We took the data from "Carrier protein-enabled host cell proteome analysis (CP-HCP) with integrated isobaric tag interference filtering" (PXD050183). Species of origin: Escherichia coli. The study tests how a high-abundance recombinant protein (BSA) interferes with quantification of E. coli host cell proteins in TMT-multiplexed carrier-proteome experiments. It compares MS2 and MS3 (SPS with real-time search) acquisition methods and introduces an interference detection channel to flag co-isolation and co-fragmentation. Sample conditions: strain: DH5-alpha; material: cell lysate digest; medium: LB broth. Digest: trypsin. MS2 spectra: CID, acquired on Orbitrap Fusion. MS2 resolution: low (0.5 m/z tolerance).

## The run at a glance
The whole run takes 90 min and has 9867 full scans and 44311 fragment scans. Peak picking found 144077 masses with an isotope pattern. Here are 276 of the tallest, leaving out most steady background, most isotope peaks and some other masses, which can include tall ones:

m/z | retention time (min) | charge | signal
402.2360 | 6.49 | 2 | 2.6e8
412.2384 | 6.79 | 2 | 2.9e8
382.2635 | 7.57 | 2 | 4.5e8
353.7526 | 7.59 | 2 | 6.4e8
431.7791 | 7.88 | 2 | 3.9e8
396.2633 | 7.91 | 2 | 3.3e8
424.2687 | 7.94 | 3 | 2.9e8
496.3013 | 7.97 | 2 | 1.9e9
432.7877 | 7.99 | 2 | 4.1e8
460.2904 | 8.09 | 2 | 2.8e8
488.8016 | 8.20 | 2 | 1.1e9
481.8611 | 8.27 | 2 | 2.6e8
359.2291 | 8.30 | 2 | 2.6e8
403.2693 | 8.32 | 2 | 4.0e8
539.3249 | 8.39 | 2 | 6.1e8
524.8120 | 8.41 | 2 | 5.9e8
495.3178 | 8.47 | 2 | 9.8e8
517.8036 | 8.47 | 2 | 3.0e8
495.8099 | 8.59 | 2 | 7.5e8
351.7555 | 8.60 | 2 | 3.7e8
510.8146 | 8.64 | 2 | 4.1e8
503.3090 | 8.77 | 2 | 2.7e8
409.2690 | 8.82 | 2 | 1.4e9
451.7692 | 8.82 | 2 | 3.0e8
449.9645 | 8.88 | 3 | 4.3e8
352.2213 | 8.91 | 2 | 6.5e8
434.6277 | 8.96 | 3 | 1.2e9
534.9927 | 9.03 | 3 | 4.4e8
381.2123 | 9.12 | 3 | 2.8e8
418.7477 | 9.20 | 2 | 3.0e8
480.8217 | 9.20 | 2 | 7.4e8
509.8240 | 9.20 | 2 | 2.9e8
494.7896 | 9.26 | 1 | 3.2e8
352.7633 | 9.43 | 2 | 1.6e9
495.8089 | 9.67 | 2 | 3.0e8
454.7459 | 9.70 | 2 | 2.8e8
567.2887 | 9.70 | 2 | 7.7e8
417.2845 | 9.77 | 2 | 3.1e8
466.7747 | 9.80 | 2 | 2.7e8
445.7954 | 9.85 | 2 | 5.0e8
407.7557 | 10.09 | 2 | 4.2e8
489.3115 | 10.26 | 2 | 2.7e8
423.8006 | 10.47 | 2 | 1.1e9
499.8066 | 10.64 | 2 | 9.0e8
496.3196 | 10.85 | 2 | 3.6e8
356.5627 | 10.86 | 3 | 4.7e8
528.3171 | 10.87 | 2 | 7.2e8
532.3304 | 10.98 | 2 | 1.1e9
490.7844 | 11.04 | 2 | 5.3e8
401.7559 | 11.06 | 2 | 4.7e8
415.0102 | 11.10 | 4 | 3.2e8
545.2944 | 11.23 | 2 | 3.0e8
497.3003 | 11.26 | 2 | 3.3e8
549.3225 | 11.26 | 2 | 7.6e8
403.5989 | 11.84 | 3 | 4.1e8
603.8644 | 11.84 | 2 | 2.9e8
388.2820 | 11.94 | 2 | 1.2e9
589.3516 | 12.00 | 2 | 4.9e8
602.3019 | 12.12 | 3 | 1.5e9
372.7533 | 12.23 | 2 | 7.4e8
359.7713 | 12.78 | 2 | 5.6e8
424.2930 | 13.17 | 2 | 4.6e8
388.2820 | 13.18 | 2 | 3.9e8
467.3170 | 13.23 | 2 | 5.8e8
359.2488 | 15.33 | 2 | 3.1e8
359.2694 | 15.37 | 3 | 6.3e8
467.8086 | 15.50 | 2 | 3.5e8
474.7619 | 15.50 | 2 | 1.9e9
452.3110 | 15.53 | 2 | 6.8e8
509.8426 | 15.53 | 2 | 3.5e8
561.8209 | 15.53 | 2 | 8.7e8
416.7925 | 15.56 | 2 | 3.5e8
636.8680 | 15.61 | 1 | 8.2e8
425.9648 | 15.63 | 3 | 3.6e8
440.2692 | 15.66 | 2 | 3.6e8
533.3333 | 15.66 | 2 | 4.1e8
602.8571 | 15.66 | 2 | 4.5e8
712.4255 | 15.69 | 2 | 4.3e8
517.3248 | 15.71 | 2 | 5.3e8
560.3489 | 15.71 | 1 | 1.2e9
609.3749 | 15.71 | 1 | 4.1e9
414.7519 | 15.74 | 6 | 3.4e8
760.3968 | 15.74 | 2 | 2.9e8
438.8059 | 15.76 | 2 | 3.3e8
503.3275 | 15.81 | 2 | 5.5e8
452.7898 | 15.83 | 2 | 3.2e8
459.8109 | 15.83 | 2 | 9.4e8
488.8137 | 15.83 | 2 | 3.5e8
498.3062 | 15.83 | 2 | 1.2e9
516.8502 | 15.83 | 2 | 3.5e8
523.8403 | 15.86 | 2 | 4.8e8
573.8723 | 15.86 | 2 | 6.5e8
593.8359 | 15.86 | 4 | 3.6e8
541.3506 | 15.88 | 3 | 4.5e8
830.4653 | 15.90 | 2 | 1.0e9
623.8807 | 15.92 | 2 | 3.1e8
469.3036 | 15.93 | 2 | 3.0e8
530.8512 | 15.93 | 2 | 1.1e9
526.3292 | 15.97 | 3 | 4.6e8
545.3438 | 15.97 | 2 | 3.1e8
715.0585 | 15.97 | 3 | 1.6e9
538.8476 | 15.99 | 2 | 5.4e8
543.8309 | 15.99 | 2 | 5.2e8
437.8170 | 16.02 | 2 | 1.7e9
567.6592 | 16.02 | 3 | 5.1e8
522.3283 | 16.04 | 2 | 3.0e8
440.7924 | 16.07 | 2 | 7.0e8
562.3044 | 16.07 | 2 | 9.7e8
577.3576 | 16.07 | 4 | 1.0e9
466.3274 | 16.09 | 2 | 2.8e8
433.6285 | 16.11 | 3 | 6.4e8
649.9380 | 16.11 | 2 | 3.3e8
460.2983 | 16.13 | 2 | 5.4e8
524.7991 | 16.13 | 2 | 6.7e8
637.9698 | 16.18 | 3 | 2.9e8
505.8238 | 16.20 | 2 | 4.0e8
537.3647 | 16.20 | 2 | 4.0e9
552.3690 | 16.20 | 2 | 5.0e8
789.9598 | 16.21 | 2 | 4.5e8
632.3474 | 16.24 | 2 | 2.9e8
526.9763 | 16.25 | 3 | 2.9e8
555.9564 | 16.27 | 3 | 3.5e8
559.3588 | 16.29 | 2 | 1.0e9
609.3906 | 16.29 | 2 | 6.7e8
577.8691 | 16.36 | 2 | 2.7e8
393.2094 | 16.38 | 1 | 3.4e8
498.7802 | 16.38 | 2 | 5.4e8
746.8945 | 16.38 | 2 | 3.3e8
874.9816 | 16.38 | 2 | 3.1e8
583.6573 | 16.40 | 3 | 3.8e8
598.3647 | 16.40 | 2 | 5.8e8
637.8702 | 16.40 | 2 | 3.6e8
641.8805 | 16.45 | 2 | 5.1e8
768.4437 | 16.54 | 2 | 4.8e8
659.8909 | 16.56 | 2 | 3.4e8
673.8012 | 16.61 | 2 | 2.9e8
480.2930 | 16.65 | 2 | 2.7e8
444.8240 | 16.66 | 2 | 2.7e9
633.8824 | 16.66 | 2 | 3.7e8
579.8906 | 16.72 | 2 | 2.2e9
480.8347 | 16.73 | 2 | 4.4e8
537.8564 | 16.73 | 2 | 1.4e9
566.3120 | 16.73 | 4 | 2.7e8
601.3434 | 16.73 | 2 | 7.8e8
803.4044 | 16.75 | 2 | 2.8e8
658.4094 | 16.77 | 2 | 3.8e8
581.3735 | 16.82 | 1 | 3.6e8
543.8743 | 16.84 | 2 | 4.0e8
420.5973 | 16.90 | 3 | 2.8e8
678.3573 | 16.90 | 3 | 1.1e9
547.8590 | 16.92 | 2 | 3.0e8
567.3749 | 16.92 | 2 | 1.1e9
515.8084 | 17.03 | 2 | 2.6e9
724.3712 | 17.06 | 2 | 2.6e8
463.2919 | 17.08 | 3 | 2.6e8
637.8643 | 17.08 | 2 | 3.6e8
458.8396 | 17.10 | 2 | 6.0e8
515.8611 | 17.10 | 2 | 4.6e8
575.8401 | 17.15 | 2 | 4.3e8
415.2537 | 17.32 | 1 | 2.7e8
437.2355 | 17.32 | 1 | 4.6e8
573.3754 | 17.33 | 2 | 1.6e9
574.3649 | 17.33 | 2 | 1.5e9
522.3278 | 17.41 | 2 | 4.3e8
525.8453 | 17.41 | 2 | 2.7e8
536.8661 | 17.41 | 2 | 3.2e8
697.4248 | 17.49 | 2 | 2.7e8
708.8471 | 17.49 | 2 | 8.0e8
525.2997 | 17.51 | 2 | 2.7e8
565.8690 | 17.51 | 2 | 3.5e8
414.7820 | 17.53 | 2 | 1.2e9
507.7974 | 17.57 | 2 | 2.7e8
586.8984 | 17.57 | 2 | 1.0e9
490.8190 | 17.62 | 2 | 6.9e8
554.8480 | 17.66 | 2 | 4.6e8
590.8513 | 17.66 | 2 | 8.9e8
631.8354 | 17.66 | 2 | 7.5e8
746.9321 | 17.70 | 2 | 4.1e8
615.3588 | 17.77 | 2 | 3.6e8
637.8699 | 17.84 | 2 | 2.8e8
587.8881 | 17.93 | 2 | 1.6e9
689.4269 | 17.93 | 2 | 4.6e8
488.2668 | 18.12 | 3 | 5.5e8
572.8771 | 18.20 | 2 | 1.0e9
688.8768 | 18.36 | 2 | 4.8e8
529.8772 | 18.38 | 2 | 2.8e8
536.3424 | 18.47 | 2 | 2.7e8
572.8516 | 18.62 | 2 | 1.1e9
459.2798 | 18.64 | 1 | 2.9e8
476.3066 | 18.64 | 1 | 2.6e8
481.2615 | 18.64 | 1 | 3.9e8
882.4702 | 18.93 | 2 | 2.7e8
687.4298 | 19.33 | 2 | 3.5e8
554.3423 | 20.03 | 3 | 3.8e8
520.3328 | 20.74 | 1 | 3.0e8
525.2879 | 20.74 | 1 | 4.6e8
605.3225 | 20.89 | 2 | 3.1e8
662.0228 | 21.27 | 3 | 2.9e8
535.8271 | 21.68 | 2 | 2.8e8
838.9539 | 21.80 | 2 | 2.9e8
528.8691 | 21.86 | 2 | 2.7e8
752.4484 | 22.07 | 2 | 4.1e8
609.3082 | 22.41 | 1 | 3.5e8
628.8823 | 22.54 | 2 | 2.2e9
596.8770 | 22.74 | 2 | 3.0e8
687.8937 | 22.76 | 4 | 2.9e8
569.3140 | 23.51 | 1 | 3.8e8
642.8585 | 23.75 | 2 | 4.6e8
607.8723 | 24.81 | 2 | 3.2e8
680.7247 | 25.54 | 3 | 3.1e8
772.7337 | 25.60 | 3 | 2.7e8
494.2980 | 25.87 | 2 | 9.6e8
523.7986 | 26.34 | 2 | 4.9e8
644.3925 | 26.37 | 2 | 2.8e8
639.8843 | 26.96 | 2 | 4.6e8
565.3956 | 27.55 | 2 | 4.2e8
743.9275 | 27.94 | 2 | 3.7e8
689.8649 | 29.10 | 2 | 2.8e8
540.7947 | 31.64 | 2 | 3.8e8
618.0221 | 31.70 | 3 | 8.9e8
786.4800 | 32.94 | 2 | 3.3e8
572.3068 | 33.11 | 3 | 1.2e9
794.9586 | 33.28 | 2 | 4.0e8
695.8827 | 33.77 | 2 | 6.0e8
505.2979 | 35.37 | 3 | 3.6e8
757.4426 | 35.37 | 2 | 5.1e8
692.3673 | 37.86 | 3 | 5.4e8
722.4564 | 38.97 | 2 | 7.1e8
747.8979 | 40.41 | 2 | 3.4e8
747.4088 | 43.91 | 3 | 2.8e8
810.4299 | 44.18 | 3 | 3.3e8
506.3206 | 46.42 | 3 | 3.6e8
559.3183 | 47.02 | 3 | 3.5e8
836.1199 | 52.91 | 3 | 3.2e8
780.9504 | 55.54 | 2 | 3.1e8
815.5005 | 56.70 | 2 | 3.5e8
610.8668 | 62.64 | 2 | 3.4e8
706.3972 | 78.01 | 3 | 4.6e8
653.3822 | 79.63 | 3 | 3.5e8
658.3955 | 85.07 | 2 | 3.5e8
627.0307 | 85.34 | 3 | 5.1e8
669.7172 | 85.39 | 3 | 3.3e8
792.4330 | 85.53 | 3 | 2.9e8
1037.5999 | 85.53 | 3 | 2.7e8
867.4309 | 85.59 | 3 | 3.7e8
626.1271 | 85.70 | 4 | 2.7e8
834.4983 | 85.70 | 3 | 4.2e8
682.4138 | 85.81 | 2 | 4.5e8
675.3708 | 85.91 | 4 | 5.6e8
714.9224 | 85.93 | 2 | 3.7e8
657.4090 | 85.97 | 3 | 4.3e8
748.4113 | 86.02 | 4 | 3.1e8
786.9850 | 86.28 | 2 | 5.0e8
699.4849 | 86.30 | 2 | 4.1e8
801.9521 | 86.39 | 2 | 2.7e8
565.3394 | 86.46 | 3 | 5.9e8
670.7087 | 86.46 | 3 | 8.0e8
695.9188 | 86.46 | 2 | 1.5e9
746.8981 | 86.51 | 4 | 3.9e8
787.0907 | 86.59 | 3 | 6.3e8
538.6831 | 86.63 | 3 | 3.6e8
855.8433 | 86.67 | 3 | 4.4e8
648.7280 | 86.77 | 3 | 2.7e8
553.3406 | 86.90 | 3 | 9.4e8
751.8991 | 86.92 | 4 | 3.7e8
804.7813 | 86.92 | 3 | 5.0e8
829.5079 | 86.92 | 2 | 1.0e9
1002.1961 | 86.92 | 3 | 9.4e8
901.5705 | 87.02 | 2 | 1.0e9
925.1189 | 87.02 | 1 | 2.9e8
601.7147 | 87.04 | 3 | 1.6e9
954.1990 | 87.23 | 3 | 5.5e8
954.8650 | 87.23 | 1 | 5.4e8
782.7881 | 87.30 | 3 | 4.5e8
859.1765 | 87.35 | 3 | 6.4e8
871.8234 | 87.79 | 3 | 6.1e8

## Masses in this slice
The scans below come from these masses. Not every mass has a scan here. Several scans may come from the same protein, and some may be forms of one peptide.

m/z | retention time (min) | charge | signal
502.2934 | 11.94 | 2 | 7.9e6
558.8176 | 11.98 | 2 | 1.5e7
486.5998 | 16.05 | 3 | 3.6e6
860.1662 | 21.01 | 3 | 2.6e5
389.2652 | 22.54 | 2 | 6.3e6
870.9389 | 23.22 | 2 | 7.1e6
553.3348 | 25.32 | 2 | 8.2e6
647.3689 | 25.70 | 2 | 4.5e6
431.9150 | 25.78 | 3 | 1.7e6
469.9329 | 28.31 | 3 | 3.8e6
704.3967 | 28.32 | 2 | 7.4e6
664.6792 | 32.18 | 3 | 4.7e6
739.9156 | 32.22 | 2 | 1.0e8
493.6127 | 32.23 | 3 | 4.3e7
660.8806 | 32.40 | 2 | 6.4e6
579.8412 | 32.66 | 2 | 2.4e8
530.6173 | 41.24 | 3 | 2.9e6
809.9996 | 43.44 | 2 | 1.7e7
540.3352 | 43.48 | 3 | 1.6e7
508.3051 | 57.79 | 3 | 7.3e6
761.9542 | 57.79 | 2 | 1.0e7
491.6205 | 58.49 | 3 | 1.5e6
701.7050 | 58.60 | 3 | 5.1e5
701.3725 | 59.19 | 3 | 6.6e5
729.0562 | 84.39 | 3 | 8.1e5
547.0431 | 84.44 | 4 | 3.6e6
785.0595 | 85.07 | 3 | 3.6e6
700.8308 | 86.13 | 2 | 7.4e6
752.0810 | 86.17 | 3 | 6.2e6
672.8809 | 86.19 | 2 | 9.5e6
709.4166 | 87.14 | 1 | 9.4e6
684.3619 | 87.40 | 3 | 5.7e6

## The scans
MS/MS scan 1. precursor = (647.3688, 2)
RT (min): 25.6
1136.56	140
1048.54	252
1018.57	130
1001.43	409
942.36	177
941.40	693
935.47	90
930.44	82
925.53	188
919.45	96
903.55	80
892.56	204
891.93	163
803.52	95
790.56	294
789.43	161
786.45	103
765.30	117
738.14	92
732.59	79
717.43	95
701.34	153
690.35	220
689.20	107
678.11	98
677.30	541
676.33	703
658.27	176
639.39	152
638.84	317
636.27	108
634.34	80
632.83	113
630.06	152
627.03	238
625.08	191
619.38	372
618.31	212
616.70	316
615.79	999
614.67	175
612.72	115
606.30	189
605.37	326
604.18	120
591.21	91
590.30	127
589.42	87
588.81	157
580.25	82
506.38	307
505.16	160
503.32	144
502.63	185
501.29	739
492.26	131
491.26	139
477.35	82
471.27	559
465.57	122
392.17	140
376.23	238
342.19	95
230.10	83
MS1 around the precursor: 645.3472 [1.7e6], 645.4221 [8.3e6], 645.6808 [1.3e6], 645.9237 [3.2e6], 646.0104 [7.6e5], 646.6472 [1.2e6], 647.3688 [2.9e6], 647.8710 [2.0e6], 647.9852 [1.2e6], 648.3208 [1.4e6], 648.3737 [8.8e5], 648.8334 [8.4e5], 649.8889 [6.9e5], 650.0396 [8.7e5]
Sequence: YLDLIANDK(+229.16) 99%
Ion assignments: 376.23 y1; 491.26 y2; 605.37 y3; 676.33 y4; 789.43 y5; 392.17 b3; 505.16 b4; 618.31 b5; 689.20 b6; 803.52 b7; 786.45 b7-NH3

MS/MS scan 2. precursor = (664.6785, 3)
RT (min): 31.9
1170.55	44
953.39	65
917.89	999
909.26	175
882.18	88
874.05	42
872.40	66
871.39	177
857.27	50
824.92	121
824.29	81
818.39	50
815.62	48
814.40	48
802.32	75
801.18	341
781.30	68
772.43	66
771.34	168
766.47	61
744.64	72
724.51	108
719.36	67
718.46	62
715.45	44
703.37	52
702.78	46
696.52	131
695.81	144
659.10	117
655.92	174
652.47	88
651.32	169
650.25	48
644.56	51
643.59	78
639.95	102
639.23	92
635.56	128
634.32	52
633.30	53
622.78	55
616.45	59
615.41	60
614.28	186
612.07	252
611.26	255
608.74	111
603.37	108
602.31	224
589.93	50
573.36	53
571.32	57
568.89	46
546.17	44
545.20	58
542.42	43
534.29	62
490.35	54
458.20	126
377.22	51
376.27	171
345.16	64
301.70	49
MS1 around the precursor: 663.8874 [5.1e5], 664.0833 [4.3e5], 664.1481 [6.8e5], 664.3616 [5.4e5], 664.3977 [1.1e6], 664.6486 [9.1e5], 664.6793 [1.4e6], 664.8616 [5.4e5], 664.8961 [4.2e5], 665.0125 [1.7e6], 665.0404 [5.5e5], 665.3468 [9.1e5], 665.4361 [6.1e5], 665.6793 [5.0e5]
Sequence: no confident match

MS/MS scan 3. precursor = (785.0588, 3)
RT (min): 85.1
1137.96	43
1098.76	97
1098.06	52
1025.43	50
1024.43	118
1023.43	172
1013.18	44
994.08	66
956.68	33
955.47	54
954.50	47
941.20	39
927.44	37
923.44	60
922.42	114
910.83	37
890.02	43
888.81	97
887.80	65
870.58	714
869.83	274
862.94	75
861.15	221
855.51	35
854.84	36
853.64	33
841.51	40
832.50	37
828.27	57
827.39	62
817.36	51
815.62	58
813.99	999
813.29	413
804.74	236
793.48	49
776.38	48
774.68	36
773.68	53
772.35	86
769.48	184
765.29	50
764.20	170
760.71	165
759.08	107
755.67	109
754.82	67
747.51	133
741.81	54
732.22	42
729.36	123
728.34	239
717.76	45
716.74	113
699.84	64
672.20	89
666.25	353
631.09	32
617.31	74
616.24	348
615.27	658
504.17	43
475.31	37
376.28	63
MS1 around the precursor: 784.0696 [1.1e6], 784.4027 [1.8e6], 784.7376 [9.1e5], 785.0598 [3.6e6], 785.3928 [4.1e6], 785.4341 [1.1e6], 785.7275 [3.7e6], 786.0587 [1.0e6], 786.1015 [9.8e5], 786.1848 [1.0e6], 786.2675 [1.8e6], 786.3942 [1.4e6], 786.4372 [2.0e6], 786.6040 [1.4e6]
Sequence: (+229.16)-GFMEVETPMM(+15.99)QVIPGGASAR 55%; else (+229.16)-GFMEVETPM(+15.99)MQVIPGGASAR 35%
The doubt is over which residue is modified.
Ion assignments for the first candidate: 615.27 y7; 728.34 y8; 827.39 y9; 955.47 y10; 666.25 y13^2+; 716.74 y14^2+; 793.48 b5; 922.42 b6; 1023.43 b7; 699.84 b10^2+; 764.20 b11^2+; 813.29 b12^2+; 869.83 b13^2+; 861.15 b13-H2O^2+; 772.35 y15-NH3^2+ or y15-H2O^2+; 616.24 y7 isotope; 729.36 y8 isotope; 923.44 b6 isotope; 1024.43 b7 isotope

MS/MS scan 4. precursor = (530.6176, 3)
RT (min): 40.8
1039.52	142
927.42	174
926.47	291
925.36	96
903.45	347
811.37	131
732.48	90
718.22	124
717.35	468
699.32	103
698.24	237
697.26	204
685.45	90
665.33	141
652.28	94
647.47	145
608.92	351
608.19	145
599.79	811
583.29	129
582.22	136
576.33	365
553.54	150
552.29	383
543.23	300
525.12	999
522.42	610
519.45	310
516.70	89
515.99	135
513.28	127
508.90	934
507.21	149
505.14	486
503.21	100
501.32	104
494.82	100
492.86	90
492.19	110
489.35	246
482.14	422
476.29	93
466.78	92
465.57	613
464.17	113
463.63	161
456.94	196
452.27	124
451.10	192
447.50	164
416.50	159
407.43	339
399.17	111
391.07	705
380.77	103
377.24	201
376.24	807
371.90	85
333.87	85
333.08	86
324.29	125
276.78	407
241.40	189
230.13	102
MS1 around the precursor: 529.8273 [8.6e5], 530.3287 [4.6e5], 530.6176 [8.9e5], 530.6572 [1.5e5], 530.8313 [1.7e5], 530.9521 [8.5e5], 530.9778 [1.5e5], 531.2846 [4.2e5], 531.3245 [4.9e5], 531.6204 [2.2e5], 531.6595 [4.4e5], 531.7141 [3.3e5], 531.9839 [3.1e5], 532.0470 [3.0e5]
Sequence: (+229.16)-HNALDLDMYLR 99%
Ion assignments: 451.10 y3; 582.22 y4; 697.26 y5; 925.36 y7; 463.63 y7^2+; 241.40 b2^2+; 552.29 b3; 276.78 b3^2+; 665.33 b4; 391.07 b5^2+; 447.50 b6^2+; 505.14 b7^2+; 464.17 b2-NH3

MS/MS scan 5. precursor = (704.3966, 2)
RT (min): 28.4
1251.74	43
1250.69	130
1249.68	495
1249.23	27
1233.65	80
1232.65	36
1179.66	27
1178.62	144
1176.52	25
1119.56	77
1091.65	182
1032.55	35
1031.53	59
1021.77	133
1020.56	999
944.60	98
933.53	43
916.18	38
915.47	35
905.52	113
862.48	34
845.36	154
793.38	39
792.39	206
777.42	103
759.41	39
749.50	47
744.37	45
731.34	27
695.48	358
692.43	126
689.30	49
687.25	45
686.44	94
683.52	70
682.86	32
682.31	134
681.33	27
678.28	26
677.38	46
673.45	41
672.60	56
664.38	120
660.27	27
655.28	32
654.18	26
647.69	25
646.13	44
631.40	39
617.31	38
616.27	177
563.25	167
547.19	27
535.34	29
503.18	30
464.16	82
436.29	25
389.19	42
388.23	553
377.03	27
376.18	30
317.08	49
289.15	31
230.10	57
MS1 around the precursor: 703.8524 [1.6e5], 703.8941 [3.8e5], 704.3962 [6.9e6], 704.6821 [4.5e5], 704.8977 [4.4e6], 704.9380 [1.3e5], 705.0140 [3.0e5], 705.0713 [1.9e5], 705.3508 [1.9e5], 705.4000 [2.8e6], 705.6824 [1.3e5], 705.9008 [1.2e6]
Sequence: (+229.16)-SFVTLQDVGGR 99%
Ion assignments: 388.23 y4; 503.18 y5; 631.40 y6; 744.37 y7; 845.36 y8; 944.60 y9; 1091.65 y10; 317.08 b1; 464.16 b2; 563.25 b3; 664.38 b4; 777.42 b5; 905.52 b6; 1020.56 b7; 1119.56 b8; 1176.52 b9; 1233.65 b10; 759.41 b5-H2O; 436.29 a2; 535.34 a3; 749.50 a5; 695.48 precursor-H2O^2+; 389.19 y4 isotope

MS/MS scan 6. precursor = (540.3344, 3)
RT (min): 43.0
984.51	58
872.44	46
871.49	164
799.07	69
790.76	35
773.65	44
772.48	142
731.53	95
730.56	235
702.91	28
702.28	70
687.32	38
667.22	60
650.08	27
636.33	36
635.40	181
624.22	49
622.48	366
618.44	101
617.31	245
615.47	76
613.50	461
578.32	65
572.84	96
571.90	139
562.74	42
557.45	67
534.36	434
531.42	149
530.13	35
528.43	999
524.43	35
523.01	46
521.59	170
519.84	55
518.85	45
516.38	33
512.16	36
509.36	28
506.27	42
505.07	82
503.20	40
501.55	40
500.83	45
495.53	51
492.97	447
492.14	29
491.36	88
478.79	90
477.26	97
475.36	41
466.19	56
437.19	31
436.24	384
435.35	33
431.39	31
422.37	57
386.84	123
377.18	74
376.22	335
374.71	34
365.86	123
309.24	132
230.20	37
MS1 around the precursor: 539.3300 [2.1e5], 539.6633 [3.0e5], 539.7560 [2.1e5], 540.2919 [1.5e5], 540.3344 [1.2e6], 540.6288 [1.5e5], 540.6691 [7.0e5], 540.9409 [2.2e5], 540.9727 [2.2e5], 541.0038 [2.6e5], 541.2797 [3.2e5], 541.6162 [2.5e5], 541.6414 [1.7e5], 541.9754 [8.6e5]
Sequence: (+229.16)-TLAQEVLGTTK(+229.16) 99%
Ion assignments: 376.22 y1; 477.26 y2; 578.32 y3; 635.40 y4; 374.71 y5^2+; 772.48 b5; 386.84 b5^2+; 871.49 b6; 436.24 b6^2+; 984.51 b7; 492.97 b7^2+; 521.59 b8^2+; 571.90 b9^2+; 622.48 b10^2+; 617.31 y4-H2O; 365.86 y5-H2O^2+; 613.50 b10-H2O^2+; 534.36 precursor-H2O^3+; 377.18 y1 isotope; 618.44 y4-H2O isotope; 636.33 y4 isotope; 773.65 b5 isotope; 872.44 b6 isotope

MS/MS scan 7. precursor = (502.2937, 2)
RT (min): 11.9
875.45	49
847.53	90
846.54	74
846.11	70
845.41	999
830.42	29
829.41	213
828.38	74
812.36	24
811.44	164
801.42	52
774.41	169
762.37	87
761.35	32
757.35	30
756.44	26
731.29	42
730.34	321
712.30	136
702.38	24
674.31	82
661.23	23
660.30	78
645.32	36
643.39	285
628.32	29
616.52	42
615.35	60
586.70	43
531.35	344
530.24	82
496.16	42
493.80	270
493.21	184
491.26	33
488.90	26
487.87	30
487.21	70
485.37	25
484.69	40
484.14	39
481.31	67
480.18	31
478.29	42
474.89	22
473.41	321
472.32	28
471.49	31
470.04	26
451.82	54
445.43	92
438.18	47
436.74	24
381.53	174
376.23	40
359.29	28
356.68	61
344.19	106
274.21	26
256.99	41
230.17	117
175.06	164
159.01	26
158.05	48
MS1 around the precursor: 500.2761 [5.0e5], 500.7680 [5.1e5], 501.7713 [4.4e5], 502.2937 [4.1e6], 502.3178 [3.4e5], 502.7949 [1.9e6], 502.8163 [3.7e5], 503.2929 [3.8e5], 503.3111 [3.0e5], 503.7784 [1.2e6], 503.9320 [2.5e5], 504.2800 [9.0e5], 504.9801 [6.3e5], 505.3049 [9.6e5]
Sequence: (+229.16)-NEGISVR 98%
Ion assignments: 175.06 y1; 274.21 y2; 531.35 y5; 660.30 y6; 344.19 b1; 473.41 b2; 530.24 b3; 643.39 b4; 730.34 b5; 829.41 b6; 158.05 y1-NH3; 712.30 b5-H2O; 811.44 b6-H2O; 615.35 a4; 702.38 a5; 801.42 a6; 493.21 precursor-H2O^2+; 661.23 y6 isotope; 731.29 b5 isotope; 830.42 b6 isotope

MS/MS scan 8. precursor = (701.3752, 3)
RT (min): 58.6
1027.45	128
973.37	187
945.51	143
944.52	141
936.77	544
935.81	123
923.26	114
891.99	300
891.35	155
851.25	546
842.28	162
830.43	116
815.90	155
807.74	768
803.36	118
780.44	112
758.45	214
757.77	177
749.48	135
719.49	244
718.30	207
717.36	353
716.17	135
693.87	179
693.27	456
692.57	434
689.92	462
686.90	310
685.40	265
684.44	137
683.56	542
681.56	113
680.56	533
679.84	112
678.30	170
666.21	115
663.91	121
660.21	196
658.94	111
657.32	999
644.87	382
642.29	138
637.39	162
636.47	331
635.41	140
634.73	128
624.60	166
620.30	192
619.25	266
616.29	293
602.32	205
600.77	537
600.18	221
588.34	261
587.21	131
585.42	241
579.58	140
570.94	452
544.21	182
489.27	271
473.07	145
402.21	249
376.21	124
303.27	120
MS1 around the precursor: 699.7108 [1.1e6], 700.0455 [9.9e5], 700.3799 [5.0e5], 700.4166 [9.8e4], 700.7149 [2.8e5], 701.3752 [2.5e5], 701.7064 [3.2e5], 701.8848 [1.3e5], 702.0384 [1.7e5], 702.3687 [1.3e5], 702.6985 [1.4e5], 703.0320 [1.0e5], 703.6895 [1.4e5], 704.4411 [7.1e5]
Sequence: (+229.16)-DNQELESLNIEVSVAGR 99%
Ion assignments: 303.27 y3; 402.21 y4; 489.27 y5; 588.34 y6; 717.36 y7; 830.43 y8; 944.52 y9; 473.07 y9^2+; 587.21 b3; 716.17 b4; 693.27 b10^2+; 757.77 b11^2+; 807.74 b12^2+; 851.25 b13^2+; 1027.45 b7-H2O; 570.94 b8-H2O^2+; 718.30 y7 isotope

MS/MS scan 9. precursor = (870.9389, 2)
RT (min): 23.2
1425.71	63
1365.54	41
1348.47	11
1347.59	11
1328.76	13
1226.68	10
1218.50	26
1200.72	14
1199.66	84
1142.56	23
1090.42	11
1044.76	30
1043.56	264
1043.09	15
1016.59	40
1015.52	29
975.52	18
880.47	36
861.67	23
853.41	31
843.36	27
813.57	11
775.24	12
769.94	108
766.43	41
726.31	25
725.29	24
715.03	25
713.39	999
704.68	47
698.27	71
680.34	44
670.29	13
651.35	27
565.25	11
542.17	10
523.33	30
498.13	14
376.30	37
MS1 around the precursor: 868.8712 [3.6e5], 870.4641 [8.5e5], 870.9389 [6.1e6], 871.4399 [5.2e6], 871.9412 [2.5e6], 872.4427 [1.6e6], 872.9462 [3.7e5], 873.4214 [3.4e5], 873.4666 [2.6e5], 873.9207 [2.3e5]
Sequence: DSLPEGVYNDQFK(+229.16) 99%
Ion assignments: 376.30 y1; 523.33 y2; 651.35 y3; 766.43 y4; 880.47 y5; 1043.56 y6; 1142.56 y7; 1199.66 y8; 1425.71 y10; 713.39 y10^2+; 769.94 y11^2+; 698.27 b7; 975.52 b9; 1090.42 b10; 1218.50 b11; 1365.54 b12; 680.34 b7-H2O; 843.36 b8-H2O; 1347.59 b12-H2O; 1044.76 y6 isotope; 1200.72 y8 isotope

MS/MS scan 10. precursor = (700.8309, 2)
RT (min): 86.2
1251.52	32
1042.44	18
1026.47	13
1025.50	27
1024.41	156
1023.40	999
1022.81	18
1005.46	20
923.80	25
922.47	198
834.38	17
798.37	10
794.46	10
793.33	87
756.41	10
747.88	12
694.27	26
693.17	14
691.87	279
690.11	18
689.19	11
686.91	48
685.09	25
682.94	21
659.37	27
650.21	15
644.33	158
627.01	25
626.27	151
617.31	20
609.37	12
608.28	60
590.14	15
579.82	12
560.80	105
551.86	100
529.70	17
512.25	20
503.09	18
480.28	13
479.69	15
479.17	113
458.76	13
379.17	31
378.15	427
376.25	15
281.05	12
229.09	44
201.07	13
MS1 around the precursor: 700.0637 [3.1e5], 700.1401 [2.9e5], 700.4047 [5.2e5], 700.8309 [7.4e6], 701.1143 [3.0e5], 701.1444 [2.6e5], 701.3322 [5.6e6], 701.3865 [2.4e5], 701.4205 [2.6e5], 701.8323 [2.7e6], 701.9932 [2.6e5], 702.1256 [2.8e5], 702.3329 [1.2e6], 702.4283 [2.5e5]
Sequence: (+229.16)-GFMEVETPMM 99%
Ion assignments: 281.05 y2; 378.15 y3; 479.17 y4; 608.28 y5; 694.27 b4; 793.33 b5; 922.47 b6; 1023.40 b7; 1251.52 b9; 1005.46 b7-H2O; 691.87 precursor-H2O^2+; 379.17 y3 isotope; 609.37 y5 isotope; 794.46 b5 isotope; 1024.41 b7 isotope

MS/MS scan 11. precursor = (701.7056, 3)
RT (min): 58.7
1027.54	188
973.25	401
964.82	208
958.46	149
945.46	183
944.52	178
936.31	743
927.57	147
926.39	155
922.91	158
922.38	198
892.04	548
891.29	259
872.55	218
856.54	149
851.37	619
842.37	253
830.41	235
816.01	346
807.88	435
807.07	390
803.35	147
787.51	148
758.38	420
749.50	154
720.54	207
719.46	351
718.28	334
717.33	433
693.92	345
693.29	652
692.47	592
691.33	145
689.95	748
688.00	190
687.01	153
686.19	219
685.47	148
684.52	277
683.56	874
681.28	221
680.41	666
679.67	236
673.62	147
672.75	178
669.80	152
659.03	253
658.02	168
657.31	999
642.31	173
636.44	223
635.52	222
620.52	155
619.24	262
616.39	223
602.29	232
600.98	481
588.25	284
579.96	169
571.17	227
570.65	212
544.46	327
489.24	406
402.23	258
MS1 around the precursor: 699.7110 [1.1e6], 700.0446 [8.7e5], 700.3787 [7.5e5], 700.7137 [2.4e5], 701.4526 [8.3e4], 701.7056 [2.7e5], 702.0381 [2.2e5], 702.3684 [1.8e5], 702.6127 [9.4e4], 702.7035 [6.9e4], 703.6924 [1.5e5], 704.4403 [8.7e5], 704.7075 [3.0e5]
Sequence: (+229.16)-DNQELESLNIEVSVAGR isolated at M+1 55%; else (+229.16)-DNQELESLN(+0.98)IEVSVAGR 5%
Ion assignments for the first candidate: 402.23 y4; 489.24 y5; 588.25 y6; 717.33 y7; 830.41 y8; 944.52 y9; 958.46 b6; 579.96 b8^2+; 693.29 b10^2+; 807.88 b12^2+; 851.37 b13^2+; 936.31 b15^2+; 1027.54 b7-H2O; 758.38 y14^2+ or b11^2+

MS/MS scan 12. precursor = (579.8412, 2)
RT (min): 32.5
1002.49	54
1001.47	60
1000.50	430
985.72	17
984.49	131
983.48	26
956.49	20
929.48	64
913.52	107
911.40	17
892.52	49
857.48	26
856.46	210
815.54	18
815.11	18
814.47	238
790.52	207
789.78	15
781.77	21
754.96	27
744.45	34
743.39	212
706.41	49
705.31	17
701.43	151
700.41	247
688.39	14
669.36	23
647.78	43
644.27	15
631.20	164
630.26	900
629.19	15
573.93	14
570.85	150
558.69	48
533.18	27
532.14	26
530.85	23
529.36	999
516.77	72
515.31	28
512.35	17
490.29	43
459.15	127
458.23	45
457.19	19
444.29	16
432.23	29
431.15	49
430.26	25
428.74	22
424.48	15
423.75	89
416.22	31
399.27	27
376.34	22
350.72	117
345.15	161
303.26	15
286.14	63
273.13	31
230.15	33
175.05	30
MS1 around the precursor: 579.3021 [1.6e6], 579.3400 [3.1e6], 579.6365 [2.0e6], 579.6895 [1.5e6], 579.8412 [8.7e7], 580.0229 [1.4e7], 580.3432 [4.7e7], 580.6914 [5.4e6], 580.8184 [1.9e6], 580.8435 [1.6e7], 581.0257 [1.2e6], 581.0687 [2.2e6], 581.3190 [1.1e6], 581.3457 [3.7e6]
Sequence: (+229.16)-DLGDIIGAR 99%
Ion assignments: 175.05 y1; 416.22 y4; 529.36 y5; 701.43 y7; 814.47 y8; 345.15 b1; 458.23 b2; 515.31 b3; 630.26 b4; 743.39 b5; 856.46 b6; 913.52 b7; 984.49 b8; 286.14 y3-NH3; 399.27 y4-NH3; 430.26 a2; 570.85 precursor-H2O^2+; 631.20 b4 isotope; 744.45 b5 isotope; 857.48 b6 isotope

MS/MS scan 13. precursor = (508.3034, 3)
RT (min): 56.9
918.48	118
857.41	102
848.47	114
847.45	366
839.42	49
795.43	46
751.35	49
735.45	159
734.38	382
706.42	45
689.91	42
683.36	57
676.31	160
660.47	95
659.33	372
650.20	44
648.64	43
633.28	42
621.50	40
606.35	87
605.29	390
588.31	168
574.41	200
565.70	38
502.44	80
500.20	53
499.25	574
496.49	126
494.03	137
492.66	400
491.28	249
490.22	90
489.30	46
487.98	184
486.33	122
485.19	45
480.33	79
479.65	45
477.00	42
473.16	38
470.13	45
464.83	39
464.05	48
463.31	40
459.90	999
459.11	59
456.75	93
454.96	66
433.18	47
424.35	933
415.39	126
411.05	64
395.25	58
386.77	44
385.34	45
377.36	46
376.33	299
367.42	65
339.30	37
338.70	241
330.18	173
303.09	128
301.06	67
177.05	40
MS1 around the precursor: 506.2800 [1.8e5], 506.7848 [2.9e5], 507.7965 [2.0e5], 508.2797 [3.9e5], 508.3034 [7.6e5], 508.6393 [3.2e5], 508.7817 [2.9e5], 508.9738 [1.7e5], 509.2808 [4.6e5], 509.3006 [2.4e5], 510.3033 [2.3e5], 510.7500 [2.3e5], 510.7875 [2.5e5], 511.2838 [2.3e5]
Against scan 1, this peptide measures about 229.17 Da heavier. Recurring here: scan 1's y1, y2, y3 and y4. Shifted by that mass: scan 1's b4 to 734.38, b5 to 847.45, b6 to 918.48.
Sequence: (+229.16)-YLDLIANDK(+229.16) 99%
Ion assignments: 376.33 y1; 491.28 y2; 605.29 y3; 303.09 y3^2+; 676.31 y4; 338.70 y4^2+; 395.25 y5^2+; 734.38 b4; 847.45 b5; 424.35 b5^2+; 918.48 b6; 459.90 b6^2+; 574.41 b8^2+; 588.31 y3-NH3; 659.33 y4-NH3; 415.39 b5-H2O^2+; 330.18 y4-NH3^2+ or y4-H2O^2+; 377.36 y1 isotope; 606.35 y3 isotope; 660.47 y4-NH3 isotope; 735.45 b4 isotope; 848.47 b5 isotope

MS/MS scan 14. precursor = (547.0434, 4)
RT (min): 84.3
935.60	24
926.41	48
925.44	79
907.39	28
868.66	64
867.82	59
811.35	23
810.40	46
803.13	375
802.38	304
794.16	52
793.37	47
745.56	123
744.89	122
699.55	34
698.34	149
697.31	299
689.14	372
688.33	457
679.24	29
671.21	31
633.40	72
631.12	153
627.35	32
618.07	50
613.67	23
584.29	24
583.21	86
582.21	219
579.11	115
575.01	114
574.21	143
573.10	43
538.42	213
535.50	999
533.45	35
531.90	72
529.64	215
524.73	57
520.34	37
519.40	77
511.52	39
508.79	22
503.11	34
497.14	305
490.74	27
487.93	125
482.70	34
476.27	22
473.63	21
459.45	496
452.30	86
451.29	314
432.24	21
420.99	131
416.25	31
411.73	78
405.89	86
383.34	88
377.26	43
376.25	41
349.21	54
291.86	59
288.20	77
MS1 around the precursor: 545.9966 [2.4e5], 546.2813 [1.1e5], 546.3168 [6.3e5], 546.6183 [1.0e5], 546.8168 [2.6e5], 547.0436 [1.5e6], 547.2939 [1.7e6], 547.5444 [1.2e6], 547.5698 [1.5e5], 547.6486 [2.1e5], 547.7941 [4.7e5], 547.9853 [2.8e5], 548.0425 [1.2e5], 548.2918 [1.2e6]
Compared with scan 4, this peptide measures about 595.31 Da heavier. Recurring here: that scan's y3, y4, y5 and y7. Shifted by that mass, divided by the ion's charge: that scan's b3^2+ to 574.21 (b8^2+ here), b6^2+ to 744.89 (b11^2+ here), b7^2+ to 802.38 (b12^2+ here).
Sequence: (+229.16)-PFITHHNALDLDMYLR 99%
Ion assignments: 288.20 y2; 451.29 y3; 582.21 y4; 697.31 y5; 810.40 y6; 405.89 y6^2+; 925.44 y7; 574.21 b8^2+; 383.34 b8^3+; 631.12 b9^2+; 420.99 b9^3+; 459.45 b10^3+; 744.89 b11^2+; 497.14 b11^3+; 802.38 b12^2+; 535.50 b12^3+; 579.11 b13^3+; 907.39 y7-H2O; 688.33 b4 or b10^2+; 452.30 y3 isotope; 583.21 y4 isotope; 698.34 y5 isotope; 811.35 y6 isotope; 926.41 y7 isotope

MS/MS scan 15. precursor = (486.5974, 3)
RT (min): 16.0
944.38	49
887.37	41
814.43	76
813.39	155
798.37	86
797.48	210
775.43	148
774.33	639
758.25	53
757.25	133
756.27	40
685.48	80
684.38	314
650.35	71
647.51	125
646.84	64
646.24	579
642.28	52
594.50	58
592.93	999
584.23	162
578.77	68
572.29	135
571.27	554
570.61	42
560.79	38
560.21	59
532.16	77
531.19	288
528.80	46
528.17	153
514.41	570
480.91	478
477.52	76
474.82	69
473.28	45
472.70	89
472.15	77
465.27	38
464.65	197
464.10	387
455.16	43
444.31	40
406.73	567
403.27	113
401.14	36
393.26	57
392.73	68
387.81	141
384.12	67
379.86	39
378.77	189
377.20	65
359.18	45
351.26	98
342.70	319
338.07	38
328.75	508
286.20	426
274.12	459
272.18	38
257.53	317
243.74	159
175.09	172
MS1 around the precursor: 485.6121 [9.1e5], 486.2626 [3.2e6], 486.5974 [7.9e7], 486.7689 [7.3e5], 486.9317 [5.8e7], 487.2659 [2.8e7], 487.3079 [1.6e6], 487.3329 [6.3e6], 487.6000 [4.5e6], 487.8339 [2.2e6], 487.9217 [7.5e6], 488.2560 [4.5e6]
Sequence: (+229.16)-FHGLQDQEVR 99%
Ion assignments: 175.09 y1; 274.12 y2; 403.27 y3; 531.19 y4; 646.24 y5; 774.33 y6; 387.81 y6^2+; 887.37 y7; 444.31 y7^2+; 944.38 y8; 472.70 y8^2+; 377.20 b1; 257.53 b2^2+; 571.27 b3; 286.20 b3^2+; 684.38 b4; 342.70 b4^2+; 406.73 b5^2+; 464.10 b6^2+; 528.17 b7^2+; 592.93 b8^2+; 642.28 b9^2+; 378.77 y6-H2O^2+; 584.23 b8-NH3^2+ or b8-H2O^2+; 480.91 precursor-H2O^3+; 532.16 y4 isotope; 572.29 b3 isotope; 685.48 b4 isotope; 775.43 y6 isotope

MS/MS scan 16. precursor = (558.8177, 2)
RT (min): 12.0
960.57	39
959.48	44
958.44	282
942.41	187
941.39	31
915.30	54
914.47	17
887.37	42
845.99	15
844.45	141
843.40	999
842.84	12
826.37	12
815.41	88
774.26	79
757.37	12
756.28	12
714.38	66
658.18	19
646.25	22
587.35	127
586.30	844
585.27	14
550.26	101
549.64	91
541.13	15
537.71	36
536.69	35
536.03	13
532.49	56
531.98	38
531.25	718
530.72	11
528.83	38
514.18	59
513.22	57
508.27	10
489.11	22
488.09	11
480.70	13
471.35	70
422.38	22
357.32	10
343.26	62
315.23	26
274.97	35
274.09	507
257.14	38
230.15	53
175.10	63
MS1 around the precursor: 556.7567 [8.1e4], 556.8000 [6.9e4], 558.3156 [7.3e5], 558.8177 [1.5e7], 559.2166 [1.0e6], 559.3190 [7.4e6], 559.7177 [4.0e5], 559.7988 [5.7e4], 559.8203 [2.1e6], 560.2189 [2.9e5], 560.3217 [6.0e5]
Compared with scan 15, this peptide measures about 341.15 Da lighter. Shared peaks include that scan's y1, y2, y4, y5 and y6. Shifted by that mass: scan 15's b4 to 343.26 (b1 here).
Sequence: (+229.16)-LQDQEVR 99%
Ion assignments: 175.10 y1; 274.09 y2; 531.25 y4; 646.25 y5; 774.26 y6; 343.26 b1; 471.35 b2; 586.30 b3; 714.38 b4; 843.40 b5; 942.41 b6; 513.22 y4-H2O; 514.18 y4-NH3; 315.23 a1; 815.41 a5; 549.64 precursor-H2O^2+; 587.35 b3 isotope; 844.45 b5 isotope

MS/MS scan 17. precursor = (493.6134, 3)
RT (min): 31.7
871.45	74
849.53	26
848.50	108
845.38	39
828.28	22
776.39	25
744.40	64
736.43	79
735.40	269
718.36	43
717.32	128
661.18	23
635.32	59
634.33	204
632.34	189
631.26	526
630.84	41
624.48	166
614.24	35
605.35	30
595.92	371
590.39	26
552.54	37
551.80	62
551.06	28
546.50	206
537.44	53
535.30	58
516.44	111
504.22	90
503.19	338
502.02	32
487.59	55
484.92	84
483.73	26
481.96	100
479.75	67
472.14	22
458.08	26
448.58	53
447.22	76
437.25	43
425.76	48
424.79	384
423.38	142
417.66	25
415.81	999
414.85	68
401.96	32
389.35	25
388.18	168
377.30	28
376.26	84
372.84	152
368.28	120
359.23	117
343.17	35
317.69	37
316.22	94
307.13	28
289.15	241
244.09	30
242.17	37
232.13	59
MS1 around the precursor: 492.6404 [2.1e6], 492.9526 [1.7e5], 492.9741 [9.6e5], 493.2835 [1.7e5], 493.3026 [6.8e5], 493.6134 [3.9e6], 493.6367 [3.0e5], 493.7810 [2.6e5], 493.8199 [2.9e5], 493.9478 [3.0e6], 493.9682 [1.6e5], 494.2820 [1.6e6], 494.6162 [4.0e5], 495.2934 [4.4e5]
Relative to scan 5, the neutral mass is about 71.04 Da heavier. The peaks in common include scan 5's y5, y6, y7 and y8. Moved by the same mass: scan 5's b2 to 535.30 (b3 here), b3 to 634.33 (b4 here), b4 to 735.40 (b5 here), b5 to 848.50 (b6 here).
Sequence: (+229.16)-ASFVTLQDVGGR 99%
Ion assignments: 232.13 y2; 289.15 y3; 503.19 y5; 631.26 y6; 316.22 y6^2+; 744.40 y7; 372.84 y7^2+; 845.38 y8; 423.38 y8^2+; 535.30 b3; 634.33 b4; 735.40 b5; 368.28 b5^2+; 848.50 b6; 424.79 b6^2+; 595.92 b9^2+; 624.48 b10^2+; 717.32 b5-H2O; 415.81 b6-H2O^2+; 388.18 y4 or b2; 546.50 y10^2+ or b8^2+; 504.22 y5 isotope; 632.34 y6 isotope; 635.32 b4 isotope; 718.36 b5-H2O isotope; 736.43 b5 isotope; 849.53 b6 isotope

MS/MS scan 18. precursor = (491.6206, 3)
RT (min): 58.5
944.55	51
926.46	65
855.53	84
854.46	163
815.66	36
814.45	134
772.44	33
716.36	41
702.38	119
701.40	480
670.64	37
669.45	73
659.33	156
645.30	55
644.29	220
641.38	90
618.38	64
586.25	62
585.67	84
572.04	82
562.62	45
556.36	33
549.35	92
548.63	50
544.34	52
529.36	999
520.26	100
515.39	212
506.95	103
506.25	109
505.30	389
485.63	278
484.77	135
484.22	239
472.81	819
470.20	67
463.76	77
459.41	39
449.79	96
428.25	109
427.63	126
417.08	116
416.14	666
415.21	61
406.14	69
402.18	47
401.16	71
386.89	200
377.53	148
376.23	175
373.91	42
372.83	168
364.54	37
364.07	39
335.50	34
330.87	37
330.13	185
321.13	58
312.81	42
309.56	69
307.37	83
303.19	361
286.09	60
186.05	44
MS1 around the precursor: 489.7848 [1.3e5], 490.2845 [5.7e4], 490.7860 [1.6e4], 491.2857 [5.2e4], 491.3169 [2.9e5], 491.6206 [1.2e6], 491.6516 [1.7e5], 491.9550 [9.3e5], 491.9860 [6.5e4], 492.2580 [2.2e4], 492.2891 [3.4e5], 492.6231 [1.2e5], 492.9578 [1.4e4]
Against scan 12, the neutral mass is about 314.17 Da heavier. The peaks in common include scan 12's y4, y7 and y8. Moved by the same mass: scan 12's b1 to 659.33 (b3 here), b2 to 772.44 (b4 here), b4 to 944.55 (b6 here).
Sequence: K(+229.16)WDLGDIIGAR 60%; else (+229.16)-KWDLGDIIGAR 35%
The doubt is over which residue is modified.
Ion assignments for the first candidate: 303.19 y3; 416.14 y4; 644.29 y6; 701.40 y7; 814.45 y8; 544.34 b2; 659.33 b3; 330.13 b3^2+; 772.44 b4; 386.89 b4^2+; 415.21 b5^2+; 944.55 b6; 472.81 b6^2+; 585.67 b8^2+; 286.09 y3-NH3; 549.35 y10-H2O^2+; 926.46 b6-H2O; 463.76 b6-H2O^2+; 520.26 b7-H2O^2+; 529.36 y5 or b7^2+; 485.63 precursor-H2O^3+; 417.08 y4 isotope; 645.30 y6 isotope; 702.38 y7 isotope

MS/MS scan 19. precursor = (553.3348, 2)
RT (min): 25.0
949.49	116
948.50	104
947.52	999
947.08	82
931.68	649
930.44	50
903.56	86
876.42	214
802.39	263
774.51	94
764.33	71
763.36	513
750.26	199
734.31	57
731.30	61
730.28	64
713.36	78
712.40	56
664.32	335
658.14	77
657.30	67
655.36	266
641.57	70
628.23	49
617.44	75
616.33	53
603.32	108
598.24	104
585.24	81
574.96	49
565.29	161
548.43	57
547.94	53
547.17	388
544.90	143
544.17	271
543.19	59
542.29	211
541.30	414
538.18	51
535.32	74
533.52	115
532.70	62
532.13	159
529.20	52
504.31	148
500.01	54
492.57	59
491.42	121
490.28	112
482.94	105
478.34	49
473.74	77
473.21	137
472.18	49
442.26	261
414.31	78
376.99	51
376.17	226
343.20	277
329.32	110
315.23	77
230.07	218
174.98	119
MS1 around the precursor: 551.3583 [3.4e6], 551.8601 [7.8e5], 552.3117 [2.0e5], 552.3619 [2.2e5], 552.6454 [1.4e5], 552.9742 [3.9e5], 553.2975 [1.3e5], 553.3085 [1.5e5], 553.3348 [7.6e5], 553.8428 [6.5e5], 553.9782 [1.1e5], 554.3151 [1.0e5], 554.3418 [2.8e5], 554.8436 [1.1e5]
Sequence: (+229.16)-LVVGGFER 99%
Ion assignments: 174.98 y1; 565.29 y5; 664.32 y6; 763.36 y7; 343.20 b1; 442.26 b2; 541.30 b3; 598.24 b4; 655.36 b5; 802.39 b6; 931.68 b7; 315.23 a1; 414.31 a2; 544.17 precursor-H2O^2+; 764.33 y7 isotope

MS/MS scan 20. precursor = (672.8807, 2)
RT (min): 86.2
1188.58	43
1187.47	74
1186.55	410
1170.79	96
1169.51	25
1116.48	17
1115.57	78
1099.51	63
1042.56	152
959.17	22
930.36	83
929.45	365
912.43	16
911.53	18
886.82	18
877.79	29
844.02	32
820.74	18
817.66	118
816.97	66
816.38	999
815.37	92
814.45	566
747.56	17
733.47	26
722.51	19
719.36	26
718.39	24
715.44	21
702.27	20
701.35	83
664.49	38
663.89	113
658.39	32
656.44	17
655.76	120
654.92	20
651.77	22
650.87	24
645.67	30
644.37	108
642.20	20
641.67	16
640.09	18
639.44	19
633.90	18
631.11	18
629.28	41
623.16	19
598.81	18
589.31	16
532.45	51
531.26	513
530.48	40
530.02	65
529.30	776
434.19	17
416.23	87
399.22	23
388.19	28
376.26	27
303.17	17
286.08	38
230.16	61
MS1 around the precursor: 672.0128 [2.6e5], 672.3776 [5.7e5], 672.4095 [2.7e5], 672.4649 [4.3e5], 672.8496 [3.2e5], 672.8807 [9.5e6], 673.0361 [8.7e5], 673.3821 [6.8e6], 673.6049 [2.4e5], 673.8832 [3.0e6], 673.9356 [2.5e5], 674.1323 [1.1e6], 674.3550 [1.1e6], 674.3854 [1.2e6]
Compared with scan 12, the neutral mass is about 186.08 Da heavier. Shared peaks include that scan's y5 and y8. Moved by the same mass: that scan's b1 to 531.26 (b2 here), b4 to 816.38 (b5 here), b6 to 1042.56 (b7 here), b7 to 1099.51 (b8 here), b8 to 1170.79 (b9 here).
Sequence: (+229.16)-WDLGDIIGAR 99%
Ion assignments: 303.17 y3; 529.30 y5; 814.45 y8; 929.45 y9; 531.26 b2; 816.38 b5; 1042.56 b7; 1099.51 b8; 1170.79 b9; 286.08 y3-NH3; 399.22 y4-NH3; 388.19 a1; 416.23 b1 or y4; 644.37 b3 or y6; 701.35 b4 or y7; 663.89 precursor-H2O^2+; 532.45 b2 isotope; 815.37 y8 isotope; 930.36 y9 isotope

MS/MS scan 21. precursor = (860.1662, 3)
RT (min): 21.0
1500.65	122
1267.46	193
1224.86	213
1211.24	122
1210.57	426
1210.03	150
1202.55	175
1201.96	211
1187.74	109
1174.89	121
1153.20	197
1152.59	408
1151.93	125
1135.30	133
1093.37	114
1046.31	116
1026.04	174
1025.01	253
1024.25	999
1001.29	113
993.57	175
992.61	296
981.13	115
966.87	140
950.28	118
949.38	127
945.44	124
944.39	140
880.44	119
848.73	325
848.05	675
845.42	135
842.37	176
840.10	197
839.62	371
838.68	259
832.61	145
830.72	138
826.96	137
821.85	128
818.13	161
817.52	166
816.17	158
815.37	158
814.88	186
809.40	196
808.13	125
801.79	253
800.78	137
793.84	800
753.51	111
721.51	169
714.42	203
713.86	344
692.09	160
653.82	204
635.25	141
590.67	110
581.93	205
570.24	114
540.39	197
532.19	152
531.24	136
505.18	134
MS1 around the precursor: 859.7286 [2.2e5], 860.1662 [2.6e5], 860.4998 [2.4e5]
Sequence: (+229.16)-ALRPLPDK(+229.16)FHGLQDQEVR isolated at M+1 50%
Ion assignments: 531.24 y4; 944.39 y8; 793.84 y11^2+; 570.24 b3; 992.61 b7; 817.52 b10^2+; 966.87 b13^2+; 1024.25 b14^2+; 1152.59 b16^2+; 1202.55 b17^2+; 993.57 b7 isotope

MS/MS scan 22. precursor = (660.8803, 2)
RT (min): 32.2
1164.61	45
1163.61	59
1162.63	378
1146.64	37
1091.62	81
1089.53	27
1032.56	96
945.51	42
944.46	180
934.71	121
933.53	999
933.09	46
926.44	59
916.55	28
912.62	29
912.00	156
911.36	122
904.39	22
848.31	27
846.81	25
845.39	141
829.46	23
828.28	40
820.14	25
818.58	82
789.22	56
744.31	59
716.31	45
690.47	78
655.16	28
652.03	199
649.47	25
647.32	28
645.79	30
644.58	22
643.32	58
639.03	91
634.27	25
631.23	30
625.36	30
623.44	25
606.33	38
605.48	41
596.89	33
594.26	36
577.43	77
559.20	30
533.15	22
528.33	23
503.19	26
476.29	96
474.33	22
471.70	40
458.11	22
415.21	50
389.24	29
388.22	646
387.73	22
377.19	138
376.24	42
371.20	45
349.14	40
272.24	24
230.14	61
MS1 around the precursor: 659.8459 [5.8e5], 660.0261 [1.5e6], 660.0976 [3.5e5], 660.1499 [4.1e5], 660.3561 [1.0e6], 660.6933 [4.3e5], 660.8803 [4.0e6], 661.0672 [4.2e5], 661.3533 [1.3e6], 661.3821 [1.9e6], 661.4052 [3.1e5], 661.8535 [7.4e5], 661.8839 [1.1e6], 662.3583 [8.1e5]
Relative to scan 5, the neutral mass is about 87.03 Da lighter. The peaks in common include scan 5's y4, y5, y6, y7, y8 and y9. Moved by the same mass: scan 5's b2 to 377.19 (b1 here), b3 to 476.29 (b2 here), b4 to 577.43 (b3 here), b5 to 690.47 (b4 here), b6 to 818.58 (b5 here).
Sequence: (+229.16)-FVTLQDVGGR 99%
Ion assignments: 388.22 y4; 503.19 y5; 631.23 y6; 744.31 y7; 845.39 y8; 944.46 y9; 377.19 b1; 476.29 b2; 577.43 b3; 690.47 b4; 818.58 b5; 933.53 b6; 1032.56 b7; 1089.53 b8; 1146.64 b9; 371.20 y4-NH3; 926.44 y9-H2O; 916.55 b6-NH3; 349.14 a1; 652.03 precursor-H2O^2+; 389.24 y4 isotope; 934.71 b6 isotope; 945.51 y9 isotope

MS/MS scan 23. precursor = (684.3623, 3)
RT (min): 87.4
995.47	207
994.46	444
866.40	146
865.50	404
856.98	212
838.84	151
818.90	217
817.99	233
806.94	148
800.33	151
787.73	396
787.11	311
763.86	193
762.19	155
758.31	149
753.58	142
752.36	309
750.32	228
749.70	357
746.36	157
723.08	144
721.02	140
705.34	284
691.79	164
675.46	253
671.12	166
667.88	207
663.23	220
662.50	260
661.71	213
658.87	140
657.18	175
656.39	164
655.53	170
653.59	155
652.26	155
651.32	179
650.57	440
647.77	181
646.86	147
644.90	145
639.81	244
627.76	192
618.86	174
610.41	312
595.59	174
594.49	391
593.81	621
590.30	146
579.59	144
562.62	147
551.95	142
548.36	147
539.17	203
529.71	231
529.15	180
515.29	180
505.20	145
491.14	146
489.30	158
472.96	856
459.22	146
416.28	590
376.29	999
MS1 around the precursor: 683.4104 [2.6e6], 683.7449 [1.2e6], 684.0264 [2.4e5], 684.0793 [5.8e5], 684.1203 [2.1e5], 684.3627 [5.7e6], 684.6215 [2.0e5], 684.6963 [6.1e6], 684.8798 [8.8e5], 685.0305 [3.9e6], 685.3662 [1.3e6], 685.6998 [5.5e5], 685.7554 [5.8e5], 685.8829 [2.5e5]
Sequence: (+229.16)-ADYHDLIELTESLFR 99%
Ion assignments: 651.32 y5; 752.36 y6; 994.46 y8; 472.96 b6^2+; 593.81 b8^2+; 650.57 b9^2+; 416.28 b2 or b5^2+; 865.50 y7 or b13^2+; 995.47 y8 isotope

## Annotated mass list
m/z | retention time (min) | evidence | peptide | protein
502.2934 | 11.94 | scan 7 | (+229.16)-NEGISVR | lysU (or a close relative)
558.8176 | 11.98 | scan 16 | (+229.16)-LQDQEVR | lysU
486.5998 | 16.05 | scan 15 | (+229.16)-FHGLQDQEVR | lysU
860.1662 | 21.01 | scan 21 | (+229.16)-ALRPLPDK(+229.16)FHGLQDQEVR isolated at M+1 (only a guess) | lysU, if the peptide is right
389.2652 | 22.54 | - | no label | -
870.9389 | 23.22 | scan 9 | DSLPEGVYNDQFK(+229.16) | lysU
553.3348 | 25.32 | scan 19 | (+229.16)-LVVGGFER | lysU (or a close relative)
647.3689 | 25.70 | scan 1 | YLDLIANDK(+229.16) | lysU
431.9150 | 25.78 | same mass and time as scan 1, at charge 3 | YLDLIANDK(+229.16) | lysU
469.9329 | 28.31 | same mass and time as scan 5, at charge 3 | (+229.16)-SFVTLQDVGGR | lysU (or a close relative)
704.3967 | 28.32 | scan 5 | (+229.16)-SFVTLQDVGGR | lysU (or a close relative)
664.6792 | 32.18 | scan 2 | no label | -
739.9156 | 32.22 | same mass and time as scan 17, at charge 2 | (+229.16)-ASFVTLQDVGGR | lysU (or a close relative)
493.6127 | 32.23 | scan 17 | (+229.16)-ASFVTLQDVGGR | lysU (or a close relative)
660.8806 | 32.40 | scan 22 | (+229.16)-FVTLQDVGGR | lysU (or a close relative)
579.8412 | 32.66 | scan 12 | (+229.16)-DLGDIIGAR | lysU
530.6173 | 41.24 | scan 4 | (+229.16)-HNALDLDMYLR | lysU (or a close relative)
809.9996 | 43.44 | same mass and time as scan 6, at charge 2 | (+229.16)-TLAQEVLGTTK(+229.16) | lysU
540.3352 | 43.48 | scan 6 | (+229.16)-TLAQEVLGTTK(+229.16) | lysU
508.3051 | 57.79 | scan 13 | (+229.16)-YLDLIANDK(+229.16) | lysU
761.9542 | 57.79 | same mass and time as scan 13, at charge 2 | (+229.16)-YLDLIANDK(+229.16) | lysU
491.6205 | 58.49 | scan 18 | K(+229.16)WDLGDIIGAR (site uncertain) | lysU
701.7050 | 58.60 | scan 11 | (+229.16)-DNQELESLNIEVSVAGR isolated at M+1 (uncertain) | lysU, if the peptide is right
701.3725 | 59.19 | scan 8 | (+229.16)-DNQELESLNIEVSVAGR | lysU
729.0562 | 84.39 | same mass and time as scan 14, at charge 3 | (+229.16)-PFITHHNALDLDMYLR | lysU (or a close relative)
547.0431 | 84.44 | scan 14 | (+229.16)-PFITHHNALDLDMYLR | lysU (or a close relative)
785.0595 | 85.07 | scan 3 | (+229.16)-GFMEVETPMM(+15.99)QVIPGGASAR (site uncertain) | lysU
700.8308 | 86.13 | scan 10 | (+229.16)-GFMEVETPMM | lysU (or a close relative)
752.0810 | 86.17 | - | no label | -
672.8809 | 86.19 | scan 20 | (+229.16)-WDLGDIIGAR | lysU
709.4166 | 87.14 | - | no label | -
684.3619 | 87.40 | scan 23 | (+229.16)-ADYHDLIELTESLFR | lysU

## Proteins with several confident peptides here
- Scans 1, 3, 4, 5, 6, 7, 8, 9, 10, 12, 13, 14, 15, 16, 17, 18, 19, 20, 22 and 23: 19 peptides of Lysine--tRNA ligase, heat inducible (lysU, P0A8N6). These scans cover residues 57-73, 83-94, 102-125, 157-166, 171-179, 202-237, 247-254, 264-270 and 285-310 of its 505 residues. 8 of the peptides could also come from a close relative. Scans 11 and 21 may belong here too.